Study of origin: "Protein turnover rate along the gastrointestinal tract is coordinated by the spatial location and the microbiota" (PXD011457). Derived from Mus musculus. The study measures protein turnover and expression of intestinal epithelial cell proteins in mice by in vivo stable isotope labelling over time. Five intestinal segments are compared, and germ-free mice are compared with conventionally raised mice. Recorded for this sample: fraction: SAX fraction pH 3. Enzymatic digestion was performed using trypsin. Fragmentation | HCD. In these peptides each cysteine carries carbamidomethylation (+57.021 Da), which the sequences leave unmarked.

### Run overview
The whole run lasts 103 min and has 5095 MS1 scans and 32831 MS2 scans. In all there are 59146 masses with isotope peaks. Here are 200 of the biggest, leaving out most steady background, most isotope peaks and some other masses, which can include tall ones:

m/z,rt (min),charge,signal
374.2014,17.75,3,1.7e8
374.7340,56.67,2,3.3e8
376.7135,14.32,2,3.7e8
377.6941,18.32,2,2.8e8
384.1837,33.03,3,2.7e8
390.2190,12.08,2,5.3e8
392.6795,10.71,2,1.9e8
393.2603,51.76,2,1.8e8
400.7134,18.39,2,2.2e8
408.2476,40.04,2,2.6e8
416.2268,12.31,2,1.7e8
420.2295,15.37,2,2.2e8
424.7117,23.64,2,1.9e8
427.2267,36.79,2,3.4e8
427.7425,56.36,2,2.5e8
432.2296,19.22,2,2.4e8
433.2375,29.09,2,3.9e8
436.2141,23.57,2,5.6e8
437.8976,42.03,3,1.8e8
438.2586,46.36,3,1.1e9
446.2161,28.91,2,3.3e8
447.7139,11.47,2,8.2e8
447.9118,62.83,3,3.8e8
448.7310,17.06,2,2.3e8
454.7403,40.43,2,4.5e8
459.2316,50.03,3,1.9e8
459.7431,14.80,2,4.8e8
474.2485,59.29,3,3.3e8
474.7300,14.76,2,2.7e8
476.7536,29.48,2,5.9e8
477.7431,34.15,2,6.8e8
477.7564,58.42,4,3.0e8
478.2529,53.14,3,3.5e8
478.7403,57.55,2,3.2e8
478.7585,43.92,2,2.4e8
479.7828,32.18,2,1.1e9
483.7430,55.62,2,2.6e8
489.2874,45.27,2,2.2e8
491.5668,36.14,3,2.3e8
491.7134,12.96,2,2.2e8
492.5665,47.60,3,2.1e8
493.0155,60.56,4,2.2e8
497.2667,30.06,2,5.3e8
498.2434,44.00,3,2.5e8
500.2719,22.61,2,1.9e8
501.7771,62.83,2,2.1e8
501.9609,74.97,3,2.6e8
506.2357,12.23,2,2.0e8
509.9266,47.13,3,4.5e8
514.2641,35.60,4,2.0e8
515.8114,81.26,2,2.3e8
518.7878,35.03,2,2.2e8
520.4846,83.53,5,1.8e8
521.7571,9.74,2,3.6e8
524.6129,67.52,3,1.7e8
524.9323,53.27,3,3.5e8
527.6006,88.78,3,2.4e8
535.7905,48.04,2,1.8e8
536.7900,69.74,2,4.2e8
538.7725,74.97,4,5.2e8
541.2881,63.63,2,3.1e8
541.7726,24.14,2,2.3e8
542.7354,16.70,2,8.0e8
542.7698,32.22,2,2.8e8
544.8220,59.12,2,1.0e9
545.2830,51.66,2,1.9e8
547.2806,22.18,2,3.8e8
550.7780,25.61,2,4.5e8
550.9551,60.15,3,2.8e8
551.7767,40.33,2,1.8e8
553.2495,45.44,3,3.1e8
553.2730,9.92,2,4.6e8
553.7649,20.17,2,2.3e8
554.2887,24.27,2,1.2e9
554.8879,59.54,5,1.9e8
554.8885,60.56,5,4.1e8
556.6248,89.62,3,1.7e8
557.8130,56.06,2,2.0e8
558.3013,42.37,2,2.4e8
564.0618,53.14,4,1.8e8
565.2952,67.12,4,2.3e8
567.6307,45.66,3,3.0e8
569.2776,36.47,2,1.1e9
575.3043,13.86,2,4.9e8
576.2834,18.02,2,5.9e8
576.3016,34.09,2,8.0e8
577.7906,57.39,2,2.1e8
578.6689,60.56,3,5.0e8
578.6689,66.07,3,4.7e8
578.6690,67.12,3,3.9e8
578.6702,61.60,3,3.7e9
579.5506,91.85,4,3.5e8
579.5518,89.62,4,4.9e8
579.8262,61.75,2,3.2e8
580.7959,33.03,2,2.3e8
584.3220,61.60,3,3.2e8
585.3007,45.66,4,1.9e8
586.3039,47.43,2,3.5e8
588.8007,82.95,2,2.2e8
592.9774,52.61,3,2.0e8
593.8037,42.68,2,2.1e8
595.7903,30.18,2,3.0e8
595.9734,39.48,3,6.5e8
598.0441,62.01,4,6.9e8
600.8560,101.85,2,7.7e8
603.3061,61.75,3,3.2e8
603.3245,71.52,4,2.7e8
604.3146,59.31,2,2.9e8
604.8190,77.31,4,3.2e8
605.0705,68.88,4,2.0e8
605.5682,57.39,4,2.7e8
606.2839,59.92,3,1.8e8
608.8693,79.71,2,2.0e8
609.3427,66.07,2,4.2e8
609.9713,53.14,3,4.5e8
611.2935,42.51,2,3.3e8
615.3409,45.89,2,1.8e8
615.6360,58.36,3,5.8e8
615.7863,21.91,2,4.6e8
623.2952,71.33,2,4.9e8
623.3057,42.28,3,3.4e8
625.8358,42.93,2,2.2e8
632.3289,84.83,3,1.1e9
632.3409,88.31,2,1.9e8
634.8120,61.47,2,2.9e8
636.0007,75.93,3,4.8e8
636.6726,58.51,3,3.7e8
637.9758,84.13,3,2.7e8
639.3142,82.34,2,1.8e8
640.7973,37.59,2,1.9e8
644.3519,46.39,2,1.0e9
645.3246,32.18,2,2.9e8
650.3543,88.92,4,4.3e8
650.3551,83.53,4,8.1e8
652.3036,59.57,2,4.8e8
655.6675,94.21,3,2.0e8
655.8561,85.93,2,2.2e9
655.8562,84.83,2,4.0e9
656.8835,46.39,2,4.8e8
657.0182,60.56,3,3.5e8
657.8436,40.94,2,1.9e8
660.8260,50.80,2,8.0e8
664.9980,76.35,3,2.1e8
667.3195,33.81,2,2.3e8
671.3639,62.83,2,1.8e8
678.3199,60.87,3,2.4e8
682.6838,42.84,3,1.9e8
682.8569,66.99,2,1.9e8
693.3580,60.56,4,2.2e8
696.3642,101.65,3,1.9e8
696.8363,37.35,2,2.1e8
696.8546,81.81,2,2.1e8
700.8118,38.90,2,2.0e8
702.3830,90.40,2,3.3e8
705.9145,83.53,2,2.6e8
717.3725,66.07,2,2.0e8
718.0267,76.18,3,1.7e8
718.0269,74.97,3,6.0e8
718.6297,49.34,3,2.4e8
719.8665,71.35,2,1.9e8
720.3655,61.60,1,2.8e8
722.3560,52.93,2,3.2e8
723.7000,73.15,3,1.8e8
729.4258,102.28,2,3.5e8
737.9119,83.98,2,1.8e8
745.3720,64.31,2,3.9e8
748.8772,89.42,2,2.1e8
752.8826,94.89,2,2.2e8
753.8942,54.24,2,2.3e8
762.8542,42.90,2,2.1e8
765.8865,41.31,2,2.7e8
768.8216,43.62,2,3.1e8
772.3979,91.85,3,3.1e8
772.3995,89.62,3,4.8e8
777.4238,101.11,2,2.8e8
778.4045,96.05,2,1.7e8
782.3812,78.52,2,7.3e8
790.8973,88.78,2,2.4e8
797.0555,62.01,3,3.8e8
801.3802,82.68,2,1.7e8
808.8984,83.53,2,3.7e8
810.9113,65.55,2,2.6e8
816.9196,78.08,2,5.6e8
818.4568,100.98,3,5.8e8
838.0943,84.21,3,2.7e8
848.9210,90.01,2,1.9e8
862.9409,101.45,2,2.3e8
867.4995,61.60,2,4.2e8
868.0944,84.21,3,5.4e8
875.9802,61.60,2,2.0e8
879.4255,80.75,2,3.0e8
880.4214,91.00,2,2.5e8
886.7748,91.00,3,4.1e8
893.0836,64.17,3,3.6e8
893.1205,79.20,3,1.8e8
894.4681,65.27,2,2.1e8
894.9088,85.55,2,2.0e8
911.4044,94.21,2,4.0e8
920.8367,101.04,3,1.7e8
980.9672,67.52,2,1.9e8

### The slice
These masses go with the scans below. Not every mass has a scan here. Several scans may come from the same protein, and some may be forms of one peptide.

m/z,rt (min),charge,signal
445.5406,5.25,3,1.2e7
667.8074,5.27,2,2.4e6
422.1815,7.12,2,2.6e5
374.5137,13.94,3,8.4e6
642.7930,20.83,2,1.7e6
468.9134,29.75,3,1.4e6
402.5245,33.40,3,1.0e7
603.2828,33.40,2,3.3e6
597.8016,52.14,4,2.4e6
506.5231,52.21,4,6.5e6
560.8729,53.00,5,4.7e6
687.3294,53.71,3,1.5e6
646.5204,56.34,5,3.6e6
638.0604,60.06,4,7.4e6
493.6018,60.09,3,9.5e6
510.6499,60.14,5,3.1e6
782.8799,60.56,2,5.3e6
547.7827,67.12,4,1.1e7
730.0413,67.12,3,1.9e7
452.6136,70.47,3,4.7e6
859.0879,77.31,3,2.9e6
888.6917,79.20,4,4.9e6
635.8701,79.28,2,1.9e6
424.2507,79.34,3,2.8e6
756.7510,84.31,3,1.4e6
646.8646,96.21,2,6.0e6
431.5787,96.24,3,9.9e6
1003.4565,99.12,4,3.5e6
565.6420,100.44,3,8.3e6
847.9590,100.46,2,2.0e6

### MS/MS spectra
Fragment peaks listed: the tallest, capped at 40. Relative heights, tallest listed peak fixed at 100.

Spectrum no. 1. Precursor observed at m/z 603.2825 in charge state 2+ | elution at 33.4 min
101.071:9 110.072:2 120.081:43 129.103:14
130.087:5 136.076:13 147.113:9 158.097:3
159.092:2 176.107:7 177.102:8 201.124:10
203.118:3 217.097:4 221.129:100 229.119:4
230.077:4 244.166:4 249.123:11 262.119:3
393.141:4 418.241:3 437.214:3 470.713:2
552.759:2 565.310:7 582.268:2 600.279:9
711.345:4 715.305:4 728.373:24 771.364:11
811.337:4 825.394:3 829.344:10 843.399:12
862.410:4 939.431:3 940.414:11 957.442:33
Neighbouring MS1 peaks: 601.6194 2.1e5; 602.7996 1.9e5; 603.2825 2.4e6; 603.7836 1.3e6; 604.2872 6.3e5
Top candidate: TFNDYFRDK
Estimated confidence: 99%
Peak labels:
a2	221.129
imm(F)	120.081
y7	957.442
y5	728.373
y1-H2O	129.103
imm(Y)	136.076
y6	843.399
y7-NH3	940.414
b2	249.123
y1	147.113
y4	565.310
y1-NH3	130.087
int ND	230.077
int NDY	393.141
y5-NH3	711.345
y3	418.241
int FN	262.119
y7-H2O	939.431
y6-H2O	825.394
y7-NH3²⁺	470.713
int DYFR	582.268
y8²⁺	552.759

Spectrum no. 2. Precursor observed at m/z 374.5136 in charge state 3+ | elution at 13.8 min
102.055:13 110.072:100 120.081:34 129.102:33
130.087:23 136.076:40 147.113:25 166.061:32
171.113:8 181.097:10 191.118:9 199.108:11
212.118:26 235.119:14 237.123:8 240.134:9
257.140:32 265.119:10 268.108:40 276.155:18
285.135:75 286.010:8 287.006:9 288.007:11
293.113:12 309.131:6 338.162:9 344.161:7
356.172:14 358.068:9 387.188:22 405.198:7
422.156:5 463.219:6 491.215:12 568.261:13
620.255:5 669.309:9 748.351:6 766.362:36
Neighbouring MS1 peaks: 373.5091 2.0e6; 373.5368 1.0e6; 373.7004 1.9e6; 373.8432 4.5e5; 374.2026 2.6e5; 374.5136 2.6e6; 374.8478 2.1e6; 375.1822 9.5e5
Top candidate: AFHPTYEEK
Estimated confidence: 99%
Peak labels:
imm(H)	110.072
int FH	285.135
imm(Y)	136.076
y6	766.362
imm(F)	120.081
y1-H2O	129.102
int FH-CO	257.140
y1	147.113
y1-NH3	130.087
y3-H2O	387.188
y2	276.155
b3	356.172
int HP	235.119
y4	568.261
imm(E)	102.055
int YE	293.113
int PTYE	491.215
int PT	199.108
int TY	265.119
int PT-H2O	181.097
a2	191.118
y5	669.309
b3-H2O	338.162
int PT-CO	171.113
int TY-CO	237.123
y3	405.198
y6-H2O	748.351
int PTYEE	620.255
int YEE	422.156

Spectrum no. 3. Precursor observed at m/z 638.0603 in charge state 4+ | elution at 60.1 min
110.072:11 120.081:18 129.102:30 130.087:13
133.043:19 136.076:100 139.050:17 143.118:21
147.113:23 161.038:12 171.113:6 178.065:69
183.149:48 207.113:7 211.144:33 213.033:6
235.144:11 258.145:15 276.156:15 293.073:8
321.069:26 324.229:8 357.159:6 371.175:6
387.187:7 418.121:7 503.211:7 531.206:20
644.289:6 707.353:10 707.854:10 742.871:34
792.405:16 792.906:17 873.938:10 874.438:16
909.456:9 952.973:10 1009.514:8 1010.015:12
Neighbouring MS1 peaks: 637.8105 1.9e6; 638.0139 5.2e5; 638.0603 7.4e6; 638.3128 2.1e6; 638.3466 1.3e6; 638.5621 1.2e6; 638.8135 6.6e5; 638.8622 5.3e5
Top candidate: CCPLLSAYVASHRIEKEEEEK picked at isotope +1
Estimated confidence: 99%
Peak labels:
imm(Y)	136.076
int PL-CO	183.149
y12²⁺	742.871
int PL	211.144
y1-H2O	129.102
b2	321.069
y1	147.113
int VA-CO	143.118
b4	531.206
a1	133.043
y13²⁺ isotope	792.906
y13²⁺	792.405
y14²⁺ isotope	874.438
y2-H2O	258.145
y2	276.156
y1-NH3	130.087
y17²⁺ isotope	1010.015
imm(H)	110.072
y11²⁺ isotope	707.854
y16²⁺	952.973
y14²⁺	873.938
y11²⁺	707.353
y15²⁺	909.456
y17²⁺	1009.514
a2	293.073
int PLL	324.229
y3-H2O	387.187
b3	418.121
a4	503.211
b5	644.289
int CPL	371.175
int VA	171.113

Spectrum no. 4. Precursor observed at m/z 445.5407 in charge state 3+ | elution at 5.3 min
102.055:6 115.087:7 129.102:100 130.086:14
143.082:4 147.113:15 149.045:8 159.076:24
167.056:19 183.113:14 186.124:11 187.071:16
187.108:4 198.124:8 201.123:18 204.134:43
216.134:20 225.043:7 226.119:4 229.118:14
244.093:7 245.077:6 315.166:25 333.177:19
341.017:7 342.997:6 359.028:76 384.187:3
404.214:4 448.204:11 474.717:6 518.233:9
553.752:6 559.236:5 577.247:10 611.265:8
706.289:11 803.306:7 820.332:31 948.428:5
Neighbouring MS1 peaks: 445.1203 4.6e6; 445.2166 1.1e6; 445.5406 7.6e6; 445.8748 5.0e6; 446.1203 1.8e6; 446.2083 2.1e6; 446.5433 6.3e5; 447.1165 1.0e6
Top candidate: IDASKNEEDEGK
Estimated confidence: 99%
Peak labels:
y1-H2O	129.102
y2	204.134
y7	820.332
b6²⁺	315.166
int AS	159.076
int SK	216.134
y3	333.177
a2	201.123
int DA	187.071
y1	147.113
b2	229.118
y1-NH3	130.086
y4	448.204
y2-H2O	186.124
y6	706.289
y5	577.247
y9²⁺	518.233
int SK-H2O	198.124
y11²⁺	611.265
y7-NH3	803.306
int NE	244.093
y8²⁺	474.717
int ED	245.077
y10²⁺	553.752
imm(E)	102.055
y8	948.428
y5-H2O	559.236
y2-NH3	187.108

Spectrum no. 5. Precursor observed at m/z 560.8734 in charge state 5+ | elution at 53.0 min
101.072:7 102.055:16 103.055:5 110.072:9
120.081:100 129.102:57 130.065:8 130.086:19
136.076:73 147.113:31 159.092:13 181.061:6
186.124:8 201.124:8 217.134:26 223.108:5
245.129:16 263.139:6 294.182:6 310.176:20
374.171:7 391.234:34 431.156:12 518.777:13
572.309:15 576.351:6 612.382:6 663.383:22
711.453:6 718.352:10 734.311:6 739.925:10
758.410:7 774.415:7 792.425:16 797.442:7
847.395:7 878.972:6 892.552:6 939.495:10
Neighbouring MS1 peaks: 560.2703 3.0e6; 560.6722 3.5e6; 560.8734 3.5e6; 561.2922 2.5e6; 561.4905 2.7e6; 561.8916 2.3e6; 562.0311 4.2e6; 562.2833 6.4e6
Top candidate: unknown

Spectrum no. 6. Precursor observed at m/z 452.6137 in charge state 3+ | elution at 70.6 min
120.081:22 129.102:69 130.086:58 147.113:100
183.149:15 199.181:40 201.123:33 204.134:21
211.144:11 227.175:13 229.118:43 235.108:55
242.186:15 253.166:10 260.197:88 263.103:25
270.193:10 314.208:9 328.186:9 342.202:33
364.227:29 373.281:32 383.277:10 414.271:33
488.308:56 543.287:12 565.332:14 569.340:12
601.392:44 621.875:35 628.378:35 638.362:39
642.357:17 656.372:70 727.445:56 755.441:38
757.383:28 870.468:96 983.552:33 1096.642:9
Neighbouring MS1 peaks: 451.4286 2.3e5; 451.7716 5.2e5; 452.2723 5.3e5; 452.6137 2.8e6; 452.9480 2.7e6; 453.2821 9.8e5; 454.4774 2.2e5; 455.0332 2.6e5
Top candidate: ILREGSVLDILK
Estimated confidence: 99%
Peak labels:
y1	147.113
y2	260.197
b6	656.372
y1-H2O	129.102
y1-NH3	130.086
y4	488.308
a7	727.445
y5	601.392
int LD	229.118
a2	199.181
b6-H2O	638.362
b7	755.441
y11²⁺	621.875
a6	628.378
int LDI	342.202
b9	983.552
int LD-CO	201.123
y3	373.281
y2-H2O	242.186
y10²⁺	565.332
b2	227.175
b5	569.340
b3	383.277
int LR	270.193
b10	1096.642
int VLD	328.186

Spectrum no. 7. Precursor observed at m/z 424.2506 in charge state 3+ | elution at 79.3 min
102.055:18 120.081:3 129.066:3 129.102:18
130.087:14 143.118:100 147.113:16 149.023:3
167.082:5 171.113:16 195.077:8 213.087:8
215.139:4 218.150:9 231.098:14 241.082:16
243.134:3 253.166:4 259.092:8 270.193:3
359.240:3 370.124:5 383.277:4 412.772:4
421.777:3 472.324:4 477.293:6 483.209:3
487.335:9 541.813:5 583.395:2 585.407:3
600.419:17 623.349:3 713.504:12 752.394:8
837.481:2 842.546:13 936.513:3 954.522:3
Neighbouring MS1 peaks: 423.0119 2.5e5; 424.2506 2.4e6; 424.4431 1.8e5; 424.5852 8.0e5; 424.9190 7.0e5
Top candidate: GLEEELLRIAK
Estimated confidence: 99%
Peak labels:
a2	143.118
imm(E)	102.055
y1-H2O	129.102
y5	600.419
b2	171.113
y1	147.113
int EE-H2O	241.082
int EE-CO	231.098
y1-NH3	130.087
y7	842.546
y6	713.504
y2	218.150
y4	487.335
int EE	259.092
y8-H2O²⁺	477.293
y9-H2O²⁺	541.813
int LLR	383.277
y7-H2O²⁺	412.772
int LE-CO	215.139
int LR	270.193
int LE	243.134
y7²⁺	421.777
y5-NH3	583.395

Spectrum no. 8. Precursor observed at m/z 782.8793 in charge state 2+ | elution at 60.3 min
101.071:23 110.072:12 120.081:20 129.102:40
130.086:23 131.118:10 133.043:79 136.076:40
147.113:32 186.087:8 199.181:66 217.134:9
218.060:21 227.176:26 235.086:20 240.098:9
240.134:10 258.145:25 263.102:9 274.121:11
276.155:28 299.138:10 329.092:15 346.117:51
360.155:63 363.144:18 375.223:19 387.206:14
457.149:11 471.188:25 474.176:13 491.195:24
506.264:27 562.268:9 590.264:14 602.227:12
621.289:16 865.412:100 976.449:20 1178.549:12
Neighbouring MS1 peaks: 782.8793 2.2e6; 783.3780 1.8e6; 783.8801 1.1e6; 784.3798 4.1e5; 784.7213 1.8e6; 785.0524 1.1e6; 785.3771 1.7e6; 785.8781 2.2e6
Top candidate: LLCGQQPFDMVEK
Estimated confidence: 99%
Peak labels:
y7	865.412
imm(C(cam))	133.043
a2	199.181
int PFD	360.155
int CGQ	346.117
y1-H2O	129.102
y1	147.113
y2	276.155
y4	506.264
b2	227.176
y2-H2O	258.145
int PFDM	491.195
y1-NH3	130.086
imm(Q)	101.071
int CG	218.060
y8-NH3	976.449
imm(F)	120.081
y3	375.223
y5	621.289
b3	387.206
int PFDMV	590.264
int CGQQ	474.176
y10	1178.549
int LC	274.121
int FD	263.102
int GQ	186.087

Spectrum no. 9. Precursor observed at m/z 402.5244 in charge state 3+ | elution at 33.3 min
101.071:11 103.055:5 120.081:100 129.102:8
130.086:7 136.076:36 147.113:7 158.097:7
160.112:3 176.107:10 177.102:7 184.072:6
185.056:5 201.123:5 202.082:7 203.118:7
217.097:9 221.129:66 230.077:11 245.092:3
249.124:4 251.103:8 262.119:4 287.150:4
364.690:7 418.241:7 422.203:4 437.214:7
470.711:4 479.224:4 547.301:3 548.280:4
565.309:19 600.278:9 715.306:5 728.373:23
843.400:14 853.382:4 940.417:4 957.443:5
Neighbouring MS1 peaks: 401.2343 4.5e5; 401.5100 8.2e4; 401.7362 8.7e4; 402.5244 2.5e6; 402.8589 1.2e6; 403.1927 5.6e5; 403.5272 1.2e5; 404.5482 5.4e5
The same neutral mass as scan 1, at another charge and at about the same time. Recurring here: scan 1's b2, y1, y3, y4, y5, y6 and y7.
Top candidate: TFNDYFRDK
Estimated confidence: 99%
Peak labels:
imm(F)	120.081
a2	221.129
imm(Y)	136.076
y5	728.373
y4	565.309
y6	843.400
int ND	230.077
y1-H2O	129.102
y1	147.113
y1-NH3	130.086
y5²⁺	364.690
y3	418.241
int ND-CO	202.082
y7	957.443
int FN	262.119
y7-NH3²⁺	470.711
b2	249.124
y4-NH3	548.280
y6²⁺	422.203
y7-NH3	940.417
y7²⁺	479.224
y4-H2O	547.301

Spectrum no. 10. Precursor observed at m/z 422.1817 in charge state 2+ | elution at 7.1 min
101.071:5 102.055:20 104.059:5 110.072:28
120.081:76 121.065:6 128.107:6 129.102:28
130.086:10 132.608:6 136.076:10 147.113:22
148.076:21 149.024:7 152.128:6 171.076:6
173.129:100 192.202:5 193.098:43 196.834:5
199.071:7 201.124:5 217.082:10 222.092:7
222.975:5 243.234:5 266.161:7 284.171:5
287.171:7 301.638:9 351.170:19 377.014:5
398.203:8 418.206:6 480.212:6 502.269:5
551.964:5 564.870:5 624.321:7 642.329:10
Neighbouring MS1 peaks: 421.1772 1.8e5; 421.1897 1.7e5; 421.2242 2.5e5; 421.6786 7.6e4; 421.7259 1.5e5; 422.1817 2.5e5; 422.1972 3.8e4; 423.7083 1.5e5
Top candidate: ESFEGM[Oxidation]K
Estimated confidence: 98%
Peak labels:
imm(F)	120.081
y1-H2O	129.102
y1	147.113
a1	102.055
y3	351.170
y1-NH3	130.086
b2	217.082
y3-CH4SO	287.171
b2-H2O	199.071
y4	480.212

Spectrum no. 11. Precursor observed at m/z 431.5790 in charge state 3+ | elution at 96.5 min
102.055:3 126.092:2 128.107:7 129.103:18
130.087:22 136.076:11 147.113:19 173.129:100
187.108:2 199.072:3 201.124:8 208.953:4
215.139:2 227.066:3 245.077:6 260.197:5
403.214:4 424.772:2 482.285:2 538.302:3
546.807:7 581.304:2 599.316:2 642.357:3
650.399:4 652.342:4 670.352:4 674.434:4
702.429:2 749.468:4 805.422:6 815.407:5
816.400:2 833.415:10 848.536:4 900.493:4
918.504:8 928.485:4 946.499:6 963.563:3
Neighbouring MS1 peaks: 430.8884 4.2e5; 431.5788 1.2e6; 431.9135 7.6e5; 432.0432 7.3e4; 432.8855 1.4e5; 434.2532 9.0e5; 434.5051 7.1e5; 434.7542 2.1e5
Top candidate: SLEDVVRAYLK
Estimated confidence: 99%
Peak labels:
a2	173.129
y1-NH3	130.087
y1	147.113
y1-H2O	129.103
imm(Y)	136.076
b2	201.124
y9²⁺	546.807
int ED	245.077
y2	260.197
y7	848.536
y6	749.468
y5	650.399
int ED-H2O	227.066
imm(E)	102.055
y8	963.563
y7²⁺	424.772
y8²⁺	482.285

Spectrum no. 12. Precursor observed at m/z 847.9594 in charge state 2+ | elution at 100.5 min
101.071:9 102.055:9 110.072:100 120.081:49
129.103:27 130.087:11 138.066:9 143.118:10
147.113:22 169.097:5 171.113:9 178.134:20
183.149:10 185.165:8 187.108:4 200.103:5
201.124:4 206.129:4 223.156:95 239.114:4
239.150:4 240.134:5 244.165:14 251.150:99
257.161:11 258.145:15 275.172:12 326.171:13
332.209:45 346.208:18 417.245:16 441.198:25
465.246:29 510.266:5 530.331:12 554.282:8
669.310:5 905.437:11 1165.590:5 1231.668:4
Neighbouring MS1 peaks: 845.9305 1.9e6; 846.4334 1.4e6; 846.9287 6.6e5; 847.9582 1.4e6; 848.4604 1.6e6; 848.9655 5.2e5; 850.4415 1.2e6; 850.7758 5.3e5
Top candidate: HLVDPIDDIFLAAQK
Estimated confidence: 99%
Peak labels:
imm(H)	110.072
b2	251.150
a2	223.156
imm(F)	120.081
b3-H2O	332.209
b4	465.246
y1-H2O	129.103
int DPID	441.198
y1	147.113
y3	346.208
y4	417.245
y2-NH3	258.145
int DPI	326.171
y5	530.331
y2	275.172
y2-H2O	257.161
b8	905.437
y1-NH3	130.087
imm(Q)	101.071
int PIDDI	554.282
b10	1165.590
int AQ	200.103

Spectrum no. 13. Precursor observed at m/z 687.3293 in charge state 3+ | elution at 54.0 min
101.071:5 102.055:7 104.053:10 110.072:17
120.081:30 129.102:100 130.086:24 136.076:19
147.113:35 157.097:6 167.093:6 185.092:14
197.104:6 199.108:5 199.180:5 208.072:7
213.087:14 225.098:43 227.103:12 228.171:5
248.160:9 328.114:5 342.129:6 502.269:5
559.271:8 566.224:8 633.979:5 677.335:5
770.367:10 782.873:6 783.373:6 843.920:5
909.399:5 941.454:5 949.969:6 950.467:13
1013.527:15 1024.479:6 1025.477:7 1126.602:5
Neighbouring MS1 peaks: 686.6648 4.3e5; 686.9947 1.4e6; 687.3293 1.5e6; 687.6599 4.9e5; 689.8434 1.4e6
Top candidate: DPDPEFPTVKYPNPEEGK picked at isotope +1
Estimated confidence: 75%
Lower-ranked matches: something else 25%
Peak labels:
y1-H2O	129.102
y1	147.113
imm(F)	120.081
y1-NH3	130.086
imm(Y)	136.076
b2	213.087
a2	185.092
y7	770.367
y5	559.271
imm(E)	102.055
y3²⁺	167.093
int DPE	342.129
b3	328.114

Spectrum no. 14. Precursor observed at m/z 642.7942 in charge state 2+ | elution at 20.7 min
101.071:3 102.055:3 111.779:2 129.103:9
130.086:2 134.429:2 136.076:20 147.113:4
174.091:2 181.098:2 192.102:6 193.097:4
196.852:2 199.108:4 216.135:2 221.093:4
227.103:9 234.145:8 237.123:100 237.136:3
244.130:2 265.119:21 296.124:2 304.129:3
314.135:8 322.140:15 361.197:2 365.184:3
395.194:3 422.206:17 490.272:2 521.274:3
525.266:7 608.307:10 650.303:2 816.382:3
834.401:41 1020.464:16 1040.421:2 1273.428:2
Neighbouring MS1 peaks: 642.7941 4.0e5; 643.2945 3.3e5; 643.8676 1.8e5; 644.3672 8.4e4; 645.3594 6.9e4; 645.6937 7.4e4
Top candidate: TYGEPESVGMSK
Estimated confidence: 99%
Peak labels:
a2	237.123
y8	834.401
b2	265.119
imm(Y)	136.076
y4	422.206
y10	1020.464
b3	322.140
y6	608.307
int EP	227.103
y1-H2O	129.103
int PES	314.135
y2	234.145
y1	147.113
int YG-CO	193.097
int EP-CO	199.108
int YG	221.093
y3	365.184
y5	521.274
b3-H2O	304.129
imm(E)	102.055
int SVG	244.130
y1-NH3	130.086
int PES-H2O	296.124
y2-H2O	216.135

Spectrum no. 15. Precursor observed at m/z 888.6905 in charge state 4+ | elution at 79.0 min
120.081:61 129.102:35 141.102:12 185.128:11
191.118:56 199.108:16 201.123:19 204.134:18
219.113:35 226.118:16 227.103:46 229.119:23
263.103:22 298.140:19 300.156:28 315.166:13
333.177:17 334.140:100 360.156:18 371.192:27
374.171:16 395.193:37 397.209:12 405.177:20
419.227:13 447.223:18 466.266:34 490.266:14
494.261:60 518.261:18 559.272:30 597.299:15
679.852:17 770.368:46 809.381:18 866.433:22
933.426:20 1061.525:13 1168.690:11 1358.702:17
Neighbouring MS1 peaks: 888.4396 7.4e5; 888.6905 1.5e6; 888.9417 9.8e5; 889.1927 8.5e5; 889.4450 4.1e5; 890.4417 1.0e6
Top candidate: AFDLAPPEAVPQQKDPDPEFPTVKYPNPEEGK picked at isotope +1
Estimated confidence: 90%
Peak labels:
b3	334.140
imm(F)	120.081
int PPEAV	494.261
a2	191.118
y7	770.368
int PE	227.103
int APPE	395.193
b2	219.113
y1-H2O	129.102
y5	559.272
int DLA	300.156
int DL	229.119
int FD	263.103
y15²⁺	866.433
y8	933.426
int TV	201.123
int PEA	298.140
b5	518.261
b4	447.223
y2	204.134
y12²⁺	679.852
y12	1358.702
y3	333.177
int PT	199.108
int PEF	374.171
int PQ	226.118
b6-H2O	597.299
a5	490.266
a4	419.227
y9	1061.525
y3-H2O	315.166
int DLAP	397.209
int LA	185.128

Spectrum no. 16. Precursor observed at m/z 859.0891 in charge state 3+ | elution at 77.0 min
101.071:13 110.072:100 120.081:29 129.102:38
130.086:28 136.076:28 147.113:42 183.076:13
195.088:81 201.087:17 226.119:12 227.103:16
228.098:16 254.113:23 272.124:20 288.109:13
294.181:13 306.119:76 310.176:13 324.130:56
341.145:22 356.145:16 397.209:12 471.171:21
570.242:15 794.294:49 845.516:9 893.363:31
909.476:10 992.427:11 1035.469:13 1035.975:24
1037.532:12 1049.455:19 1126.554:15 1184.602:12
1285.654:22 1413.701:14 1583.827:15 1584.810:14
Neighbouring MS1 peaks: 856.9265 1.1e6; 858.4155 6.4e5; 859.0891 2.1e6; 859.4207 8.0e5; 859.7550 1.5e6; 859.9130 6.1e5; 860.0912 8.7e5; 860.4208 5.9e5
Top candidate: HGEPEEDVVGLQTFQERLNSYK
Estimated confidence: 99%
Peak labels:
imm(H)	110.072
b2	195.088
b3-H2O	306.119
b3	324.130
b7	794.294
y1	147.113
y1-H2O	129.102
b8	893.363
imm(F)	120.081
imm(Y)	136.076
y1-NH3	130.086
y10	1285.654
int PEED	471.171
b10	1049.455
int EP	227.103
int EPE	356.145
int PEEDV	570.242
y13	1583.827
y19²⁺	1126.554
y11	1413.701
imm(Q)	101.071
y2	310.176
y9	1184.602
y8	1037.532
y3	397.209
b9	992.427
y7	909.476

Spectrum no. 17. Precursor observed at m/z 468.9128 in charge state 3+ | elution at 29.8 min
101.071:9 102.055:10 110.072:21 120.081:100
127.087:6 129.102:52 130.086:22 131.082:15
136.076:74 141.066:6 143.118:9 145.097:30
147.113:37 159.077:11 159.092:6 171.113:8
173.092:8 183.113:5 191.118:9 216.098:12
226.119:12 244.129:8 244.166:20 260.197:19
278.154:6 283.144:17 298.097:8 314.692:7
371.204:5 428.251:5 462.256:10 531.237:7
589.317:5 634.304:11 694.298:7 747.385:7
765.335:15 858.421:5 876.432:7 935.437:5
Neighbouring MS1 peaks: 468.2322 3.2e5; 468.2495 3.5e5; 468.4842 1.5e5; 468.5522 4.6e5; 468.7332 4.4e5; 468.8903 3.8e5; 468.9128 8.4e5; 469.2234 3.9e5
Top candidate: TADKIELGDSDLK
Estimated confidence: 99%
Peak labels:
y1-H2O	129.102
y1	147.113
a2	145.097
y1-NH3	130.086
y2	260.197
y6	634.304
imm(E)	102.055
y4	462.256
b2	173.092
y8	876.432
y7	747.385
int ADKI	428.251
y8-H2O	858.421
Probable co-eluting peptide: FYSAGLAYCHSK (3+), giving y3 371.204, y4 531.237, y5 694.298, y6 765.335, y8 935.437

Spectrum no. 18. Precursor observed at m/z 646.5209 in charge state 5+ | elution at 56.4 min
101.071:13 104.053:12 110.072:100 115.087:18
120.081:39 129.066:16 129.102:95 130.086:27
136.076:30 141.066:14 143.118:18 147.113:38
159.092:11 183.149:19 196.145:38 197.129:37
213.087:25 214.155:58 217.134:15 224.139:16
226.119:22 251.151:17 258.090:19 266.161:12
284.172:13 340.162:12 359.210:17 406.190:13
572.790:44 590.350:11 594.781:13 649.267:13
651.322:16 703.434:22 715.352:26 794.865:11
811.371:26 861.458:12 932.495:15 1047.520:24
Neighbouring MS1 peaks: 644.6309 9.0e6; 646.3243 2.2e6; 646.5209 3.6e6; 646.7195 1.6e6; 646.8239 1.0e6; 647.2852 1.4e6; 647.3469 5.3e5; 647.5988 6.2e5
Top candidate: QLPNHRVLVMEGAGHPCYLDKPDEWHK picked at isotope +2
Estimated confidence: 60%
Lower-ranked matches: something else 40%
Peak labels:
imm(H)	110.072
y1-H2O	129.102
a2	214.155
y1	147.113
imm(Y)	136.076
y1-NH3	130.086
y6	811.371
b2-H2O	224.139
y6²⁺	406.190
y2	284.172
int PCYLD	649.267
a1	101.071
y2-H2O	266.161
imm(M)	104.053
imm(W)	159.092

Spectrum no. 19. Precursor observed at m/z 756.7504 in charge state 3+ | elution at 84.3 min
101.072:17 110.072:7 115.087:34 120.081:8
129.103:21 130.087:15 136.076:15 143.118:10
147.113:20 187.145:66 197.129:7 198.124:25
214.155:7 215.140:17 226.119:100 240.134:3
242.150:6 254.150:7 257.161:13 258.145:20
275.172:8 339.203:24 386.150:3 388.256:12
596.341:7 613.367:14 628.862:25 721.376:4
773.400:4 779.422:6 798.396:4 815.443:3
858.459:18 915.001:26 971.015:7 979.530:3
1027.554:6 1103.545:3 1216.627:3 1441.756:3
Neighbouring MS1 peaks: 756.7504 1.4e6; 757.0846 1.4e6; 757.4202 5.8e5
Top candidate: TLPQLSAVSDIRTICPQLQK
Estimated confidence: 99%
Peak labels:
int PQ	226.119
a2	187.145
y16²⁺	915.001
y10²⁺	628.862
int PQ-CO	198.124
int LPQ	339.203
y1-H2O	129.103
y2-NH3	258.145
y1	147.113
y15²⁺	858.459
b2	215.140
imm(Q)	101.072
y1-NH3	130.087
y5	613.367
y2-H2O	257.161
y3	388.256
y2	275.172
b2-H2O	197.129
y5-NH3	596.341
int QL-CO	214.155
y13²⁺	779.422
int QL	242.150
y18²⁺	1027.554
y12-NH3²⁺	721.376
y6	773.400
int CPQ	386.150
y12-NH3	1441.756

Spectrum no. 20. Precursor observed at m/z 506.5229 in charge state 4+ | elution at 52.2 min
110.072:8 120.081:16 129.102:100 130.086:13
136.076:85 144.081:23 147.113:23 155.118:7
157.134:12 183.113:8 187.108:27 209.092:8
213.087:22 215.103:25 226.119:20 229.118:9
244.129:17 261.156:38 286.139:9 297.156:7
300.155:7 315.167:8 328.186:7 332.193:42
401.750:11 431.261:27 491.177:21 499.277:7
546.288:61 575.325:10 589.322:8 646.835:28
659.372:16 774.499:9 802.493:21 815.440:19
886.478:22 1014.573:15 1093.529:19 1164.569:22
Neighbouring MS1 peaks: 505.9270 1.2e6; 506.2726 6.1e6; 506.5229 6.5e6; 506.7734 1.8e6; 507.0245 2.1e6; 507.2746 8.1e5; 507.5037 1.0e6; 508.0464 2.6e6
Top candidate: none found

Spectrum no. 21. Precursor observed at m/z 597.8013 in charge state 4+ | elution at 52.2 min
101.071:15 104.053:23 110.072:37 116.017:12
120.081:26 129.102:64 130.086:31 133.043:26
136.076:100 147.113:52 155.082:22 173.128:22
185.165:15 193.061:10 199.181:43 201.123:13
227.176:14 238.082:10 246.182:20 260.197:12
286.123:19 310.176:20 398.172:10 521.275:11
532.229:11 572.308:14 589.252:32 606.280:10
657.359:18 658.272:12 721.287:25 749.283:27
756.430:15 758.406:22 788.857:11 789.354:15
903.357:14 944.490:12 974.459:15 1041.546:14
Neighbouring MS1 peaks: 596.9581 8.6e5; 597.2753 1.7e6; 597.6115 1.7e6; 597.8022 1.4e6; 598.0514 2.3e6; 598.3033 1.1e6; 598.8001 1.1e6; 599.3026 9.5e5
Top candidate: LLQTGVSLYNTSHGFHEEEVK
Estimated confidence: 90%
Peak labels:
imm(Y)	136.076
y1-H2O	129.102
y1	147.113
a2	199.181
imm(H)	110.072
y1-NH3	130.086
imm(F)	120.081
y2	246.182
imm(Q)	101.071
y13²⁺ isotope	789.354
y8	974.459
b2	227.176
y13²⁺	788.857
Probable co-eluting peptide: RQCSGCPGMVSFYIK (3+), giving y2 260.197, b4 532.229, b5 589.252, y5 657.359, b6 749.283, y6 756.430, b8 903.357, y8 944.490, y9 1041.546

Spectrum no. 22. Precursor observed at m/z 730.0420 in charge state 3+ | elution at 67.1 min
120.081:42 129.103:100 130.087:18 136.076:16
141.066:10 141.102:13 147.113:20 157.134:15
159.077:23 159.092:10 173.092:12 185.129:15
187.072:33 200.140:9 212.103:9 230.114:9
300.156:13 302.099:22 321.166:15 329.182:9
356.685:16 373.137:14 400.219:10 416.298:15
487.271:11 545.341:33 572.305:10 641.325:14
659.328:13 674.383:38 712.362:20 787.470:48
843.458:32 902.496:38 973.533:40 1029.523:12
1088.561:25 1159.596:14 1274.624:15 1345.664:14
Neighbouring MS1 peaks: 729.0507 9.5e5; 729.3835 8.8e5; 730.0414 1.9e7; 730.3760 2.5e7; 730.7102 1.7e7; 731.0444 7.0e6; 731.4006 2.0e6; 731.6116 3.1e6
Top candidate: KAEATASALADADADLEERLK
Estimated confidence: 99%
Peak labels:
y1-H2O	129.103
y6	787.470
y8	973.533
y5	674.383
y7	902.496
y4	545.341
int AD	187.072
b9	843.458
y9	1088.561
int AS	159.077
int DAD	302.099
b8-H2O	712.362
y1	147.113
y1-NH3	130.087
b8-H2O²⁺	356.685
y11	1274.624
int AL	185.129
y3	416.298
int AL-CO	157.134
b7-H2O²⁺	321.166
y10	1159.596
int ADAD	373.137
b7-H2O	641.325
y12	1345.664
int LAD	300.156
b11	1029.523
int AT	173.092
y8²⁺	487.271
b6	572.305
int AS-H2O	141.066
b4	400.219
b2	200.140
int ASA	230.114
b3	329.182
int ASA-H2O	212.103

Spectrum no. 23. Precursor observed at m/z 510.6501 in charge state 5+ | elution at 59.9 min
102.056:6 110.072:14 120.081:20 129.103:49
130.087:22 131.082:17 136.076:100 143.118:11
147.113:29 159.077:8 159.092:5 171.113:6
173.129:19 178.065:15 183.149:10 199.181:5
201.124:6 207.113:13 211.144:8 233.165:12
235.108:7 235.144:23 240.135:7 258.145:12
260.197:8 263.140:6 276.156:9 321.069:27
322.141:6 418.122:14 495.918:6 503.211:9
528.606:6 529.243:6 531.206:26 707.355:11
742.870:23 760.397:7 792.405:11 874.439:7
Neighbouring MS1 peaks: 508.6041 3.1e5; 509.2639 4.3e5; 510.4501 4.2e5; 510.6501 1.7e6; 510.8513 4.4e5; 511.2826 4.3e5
Top candidate: CCPLLSAYVASHRIEKEEEEK picked at isotope +1
Estimated confidence: 90%
Peak labels:
imm(Y)	136.076
y1-H2O	129.103
y1	147.113
b2	321.069
b4	531.206
int YV-CO	235.144
y12²⁺	742.870
y1-NH3	130.087
int LS-CO	173.129
int SA-CO	131.082
b3	418.122
imm(H)	110.072
int AY-CO	207.113
y2-H2O	258.145
y11²⁺	707.355
y13²⁺	792.405
int VA-CO	143.118
int PL-CO	183.149
a4	503.211
y2	276.156
int PL	211.144
int SA	159.077
int AY	235.108
int VA	171.113
int SAY	322.141
int YV	263.140
int LS	201.124
imm(E)	102.056
y13³⁺	528.606

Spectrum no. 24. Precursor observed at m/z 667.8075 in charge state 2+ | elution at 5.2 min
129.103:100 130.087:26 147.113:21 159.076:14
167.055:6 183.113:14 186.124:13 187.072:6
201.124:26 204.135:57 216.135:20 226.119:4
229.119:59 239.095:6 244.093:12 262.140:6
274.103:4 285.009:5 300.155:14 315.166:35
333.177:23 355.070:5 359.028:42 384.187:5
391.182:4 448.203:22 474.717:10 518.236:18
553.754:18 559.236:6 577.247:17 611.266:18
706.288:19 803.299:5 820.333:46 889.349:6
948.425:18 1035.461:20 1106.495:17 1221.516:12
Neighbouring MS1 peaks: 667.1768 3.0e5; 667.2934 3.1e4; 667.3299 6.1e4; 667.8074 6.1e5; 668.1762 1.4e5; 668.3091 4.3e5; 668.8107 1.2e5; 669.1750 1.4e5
Same neutral mass as scan 4, in a different charge state and at about the same time. Recurring here: scan 4's y5, y6, y7, y8, y8²⁺, y9²⁺, y10²⁺ and y11²⁺.
Top candidate: IDASKNEEDEGK
Estimated confidence: 99%
Peak labels:
y1-H2O	129.103
b2	229.119
y2	204.135
y7	820.333
b6²⁺	315.166
y1-NH3	130.087
a2	201.124
y3	333.177
y4	448.203
y1	147.113
y9	1035.461
int SK	216.135
y6	706.288
y9²⁺	518.236
y8	948.425
y10²⁺	553.754
y11²⁺	611.266
y10	1106.495
y5	577.247
b3	300.155
int AS	159.076
y2-H2O	186.124
y11	1221.516
int NE	244.093
y8²⁺	474.717
y5-H2O	559.236
int DA	187.072
y7-NH3	803.299
int DAS	274.103

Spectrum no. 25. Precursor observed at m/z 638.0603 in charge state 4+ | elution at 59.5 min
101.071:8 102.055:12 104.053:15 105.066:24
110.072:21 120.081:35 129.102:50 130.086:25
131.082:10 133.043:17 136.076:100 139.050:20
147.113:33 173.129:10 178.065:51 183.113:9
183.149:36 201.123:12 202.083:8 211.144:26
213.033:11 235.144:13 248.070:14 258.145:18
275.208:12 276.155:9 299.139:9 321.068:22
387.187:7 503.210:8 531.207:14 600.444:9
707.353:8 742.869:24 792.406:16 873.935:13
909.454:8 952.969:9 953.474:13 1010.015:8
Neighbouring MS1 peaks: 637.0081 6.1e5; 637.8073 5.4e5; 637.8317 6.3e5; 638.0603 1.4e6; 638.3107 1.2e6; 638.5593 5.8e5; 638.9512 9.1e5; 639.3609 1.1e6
Top candidate: CCPLLSAYVASHRIEKEEEEK picked at isotope +1
Estimated confidence: 99%
Peak labels:
imm(Y)	136.076
y1-H2O	129.102
int PL-CO	183.149
y1	147.113
int PL	211.144
y1-NH3	130.086
y12²⁺	742.869
b2	321.068
imm(H)	110.072
y2-H2O	258.145
a1	133.043
y13²⁺	792.406
b4	531.207
y16²⁺ isotope	953.474
y14²⁺	873.935
imm(E)	102.055
int LS	201.123
int LS-CO	173.129
y16²⁺	952.969
y2	276.155
int LS-H2O	183.113
y11²⁺	707.353
a4	503.210
y15²⁺	909.454
y3-H2O	387.187

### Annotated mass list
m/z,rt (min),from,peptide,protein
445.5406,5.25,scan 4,IDASKNEEDEGK,a variant or close relative of Hnrnpd
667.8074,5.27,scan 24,IDASKNEEDEGK,a variant or close relative of Hnrnpd
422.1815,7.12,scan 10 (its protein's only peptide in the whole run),ESFEGM[Oxidation]K,Tmem87a (rests on one peptide)
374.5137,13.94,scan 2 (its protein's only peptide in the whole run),AFHPTYEEK,Acbd3 (rests on one peptide)
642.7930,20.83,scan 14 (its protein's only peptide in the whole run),TYGEPESVGMSK,Emd (rests on one peptide)
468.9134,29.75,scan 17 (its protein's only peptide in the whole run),TADKIELGDSDLK,Nfrkb (rests on one peptide)
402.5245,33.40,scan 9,TFNDYFRDK,Man2a1
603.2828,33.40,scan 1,TFNDYFRDK,Man2a1
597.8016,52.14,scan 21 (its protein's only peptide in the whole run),LLQTGVSLYNTSHGFHEEEVK,Echdc1 (rests on one peptide)
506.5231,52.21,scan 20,unknown,-
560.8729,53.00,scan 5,unknown,-
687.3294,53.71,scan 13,DPDPEFPTVKYPNPEEGK picked at isotope +1 (uncertain),"Pgm2, if the peptide is right"
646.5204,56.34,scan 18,QLPNHRVLVMEGAGHPCYLDKPDEWHK picked at isotope +2 (uncertain),"Abhd14b, if the peptide is right"
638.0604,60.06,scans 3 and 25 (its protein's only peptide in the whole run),CCPLLSAYVASHRIEKEEEEK picked at isotope +1,Acbd3 (rests on one peptide)
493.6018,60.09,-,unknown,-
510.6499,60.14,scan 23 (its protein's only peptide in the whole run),CCPLLSAYVASHRIEKEEEEK picked at isotope +1,Acbd3 (rests on one peptide)
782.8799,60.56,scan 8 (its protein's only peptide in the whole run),LLCGQQPFDMVEK,Chst4 (rests on one peptide)
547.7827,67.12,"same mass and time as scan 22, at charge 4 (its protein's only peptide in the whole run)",KAEATASALADADADLEERLK,Chmp2a (rests on one peptide)
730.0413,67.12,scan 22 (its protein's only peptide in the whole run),KAEATASALADADADLEERLK,Chmp2a (rests on one peptide)
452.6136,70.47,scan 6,ILREGSVLDILK,Nup153
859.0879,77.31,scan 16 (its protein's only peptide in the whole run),HGEPEEDVVGLQTFQERLNSYK,Nup155 (rests on one peptide)
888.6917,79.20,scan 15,AFDLAPPEAVPQQKDPDPEFPTVKYPNPEEGK picked at isotope +1,Pgm2
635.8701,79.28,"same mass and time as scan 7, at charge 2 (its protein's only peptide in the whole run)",GLEEELLRIAK,Tcea3 (rests on one peptide)
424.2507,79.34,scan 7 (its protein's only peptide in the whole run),GLEEELLRIAK,Tcea3 (rests on one peptide)
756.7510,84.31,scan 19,TLPQLSAVSDIRTICPQLQK,Dglucy
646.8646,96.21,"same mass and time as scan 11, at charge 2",SLEDVVRAYLK,Eif3a
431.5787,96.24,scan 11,SLEDVVRAYLK,Eif3a
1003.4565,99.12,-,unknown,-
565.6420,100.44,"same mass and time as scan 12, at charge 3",HLVDPIDDIFLAAQK,Dglucy
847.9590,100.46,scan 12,HLVDPIDDIFLAAQK,Dglucy

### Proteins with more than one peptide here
- Scans 2, 3, 23 and 25: 2 peptides of Golgi resident protein GCP60 (Acbd3, Q8BMP6). These scans cover residues 98-106 and 165-185 of its 525 residues.
- Scans 12 and 19: 2 peptides of D-glutamate cyclase, mitochondrial (Dglucy, Q8BH86). These scans cover residues 72-91 and 456-470 of its 617 residues.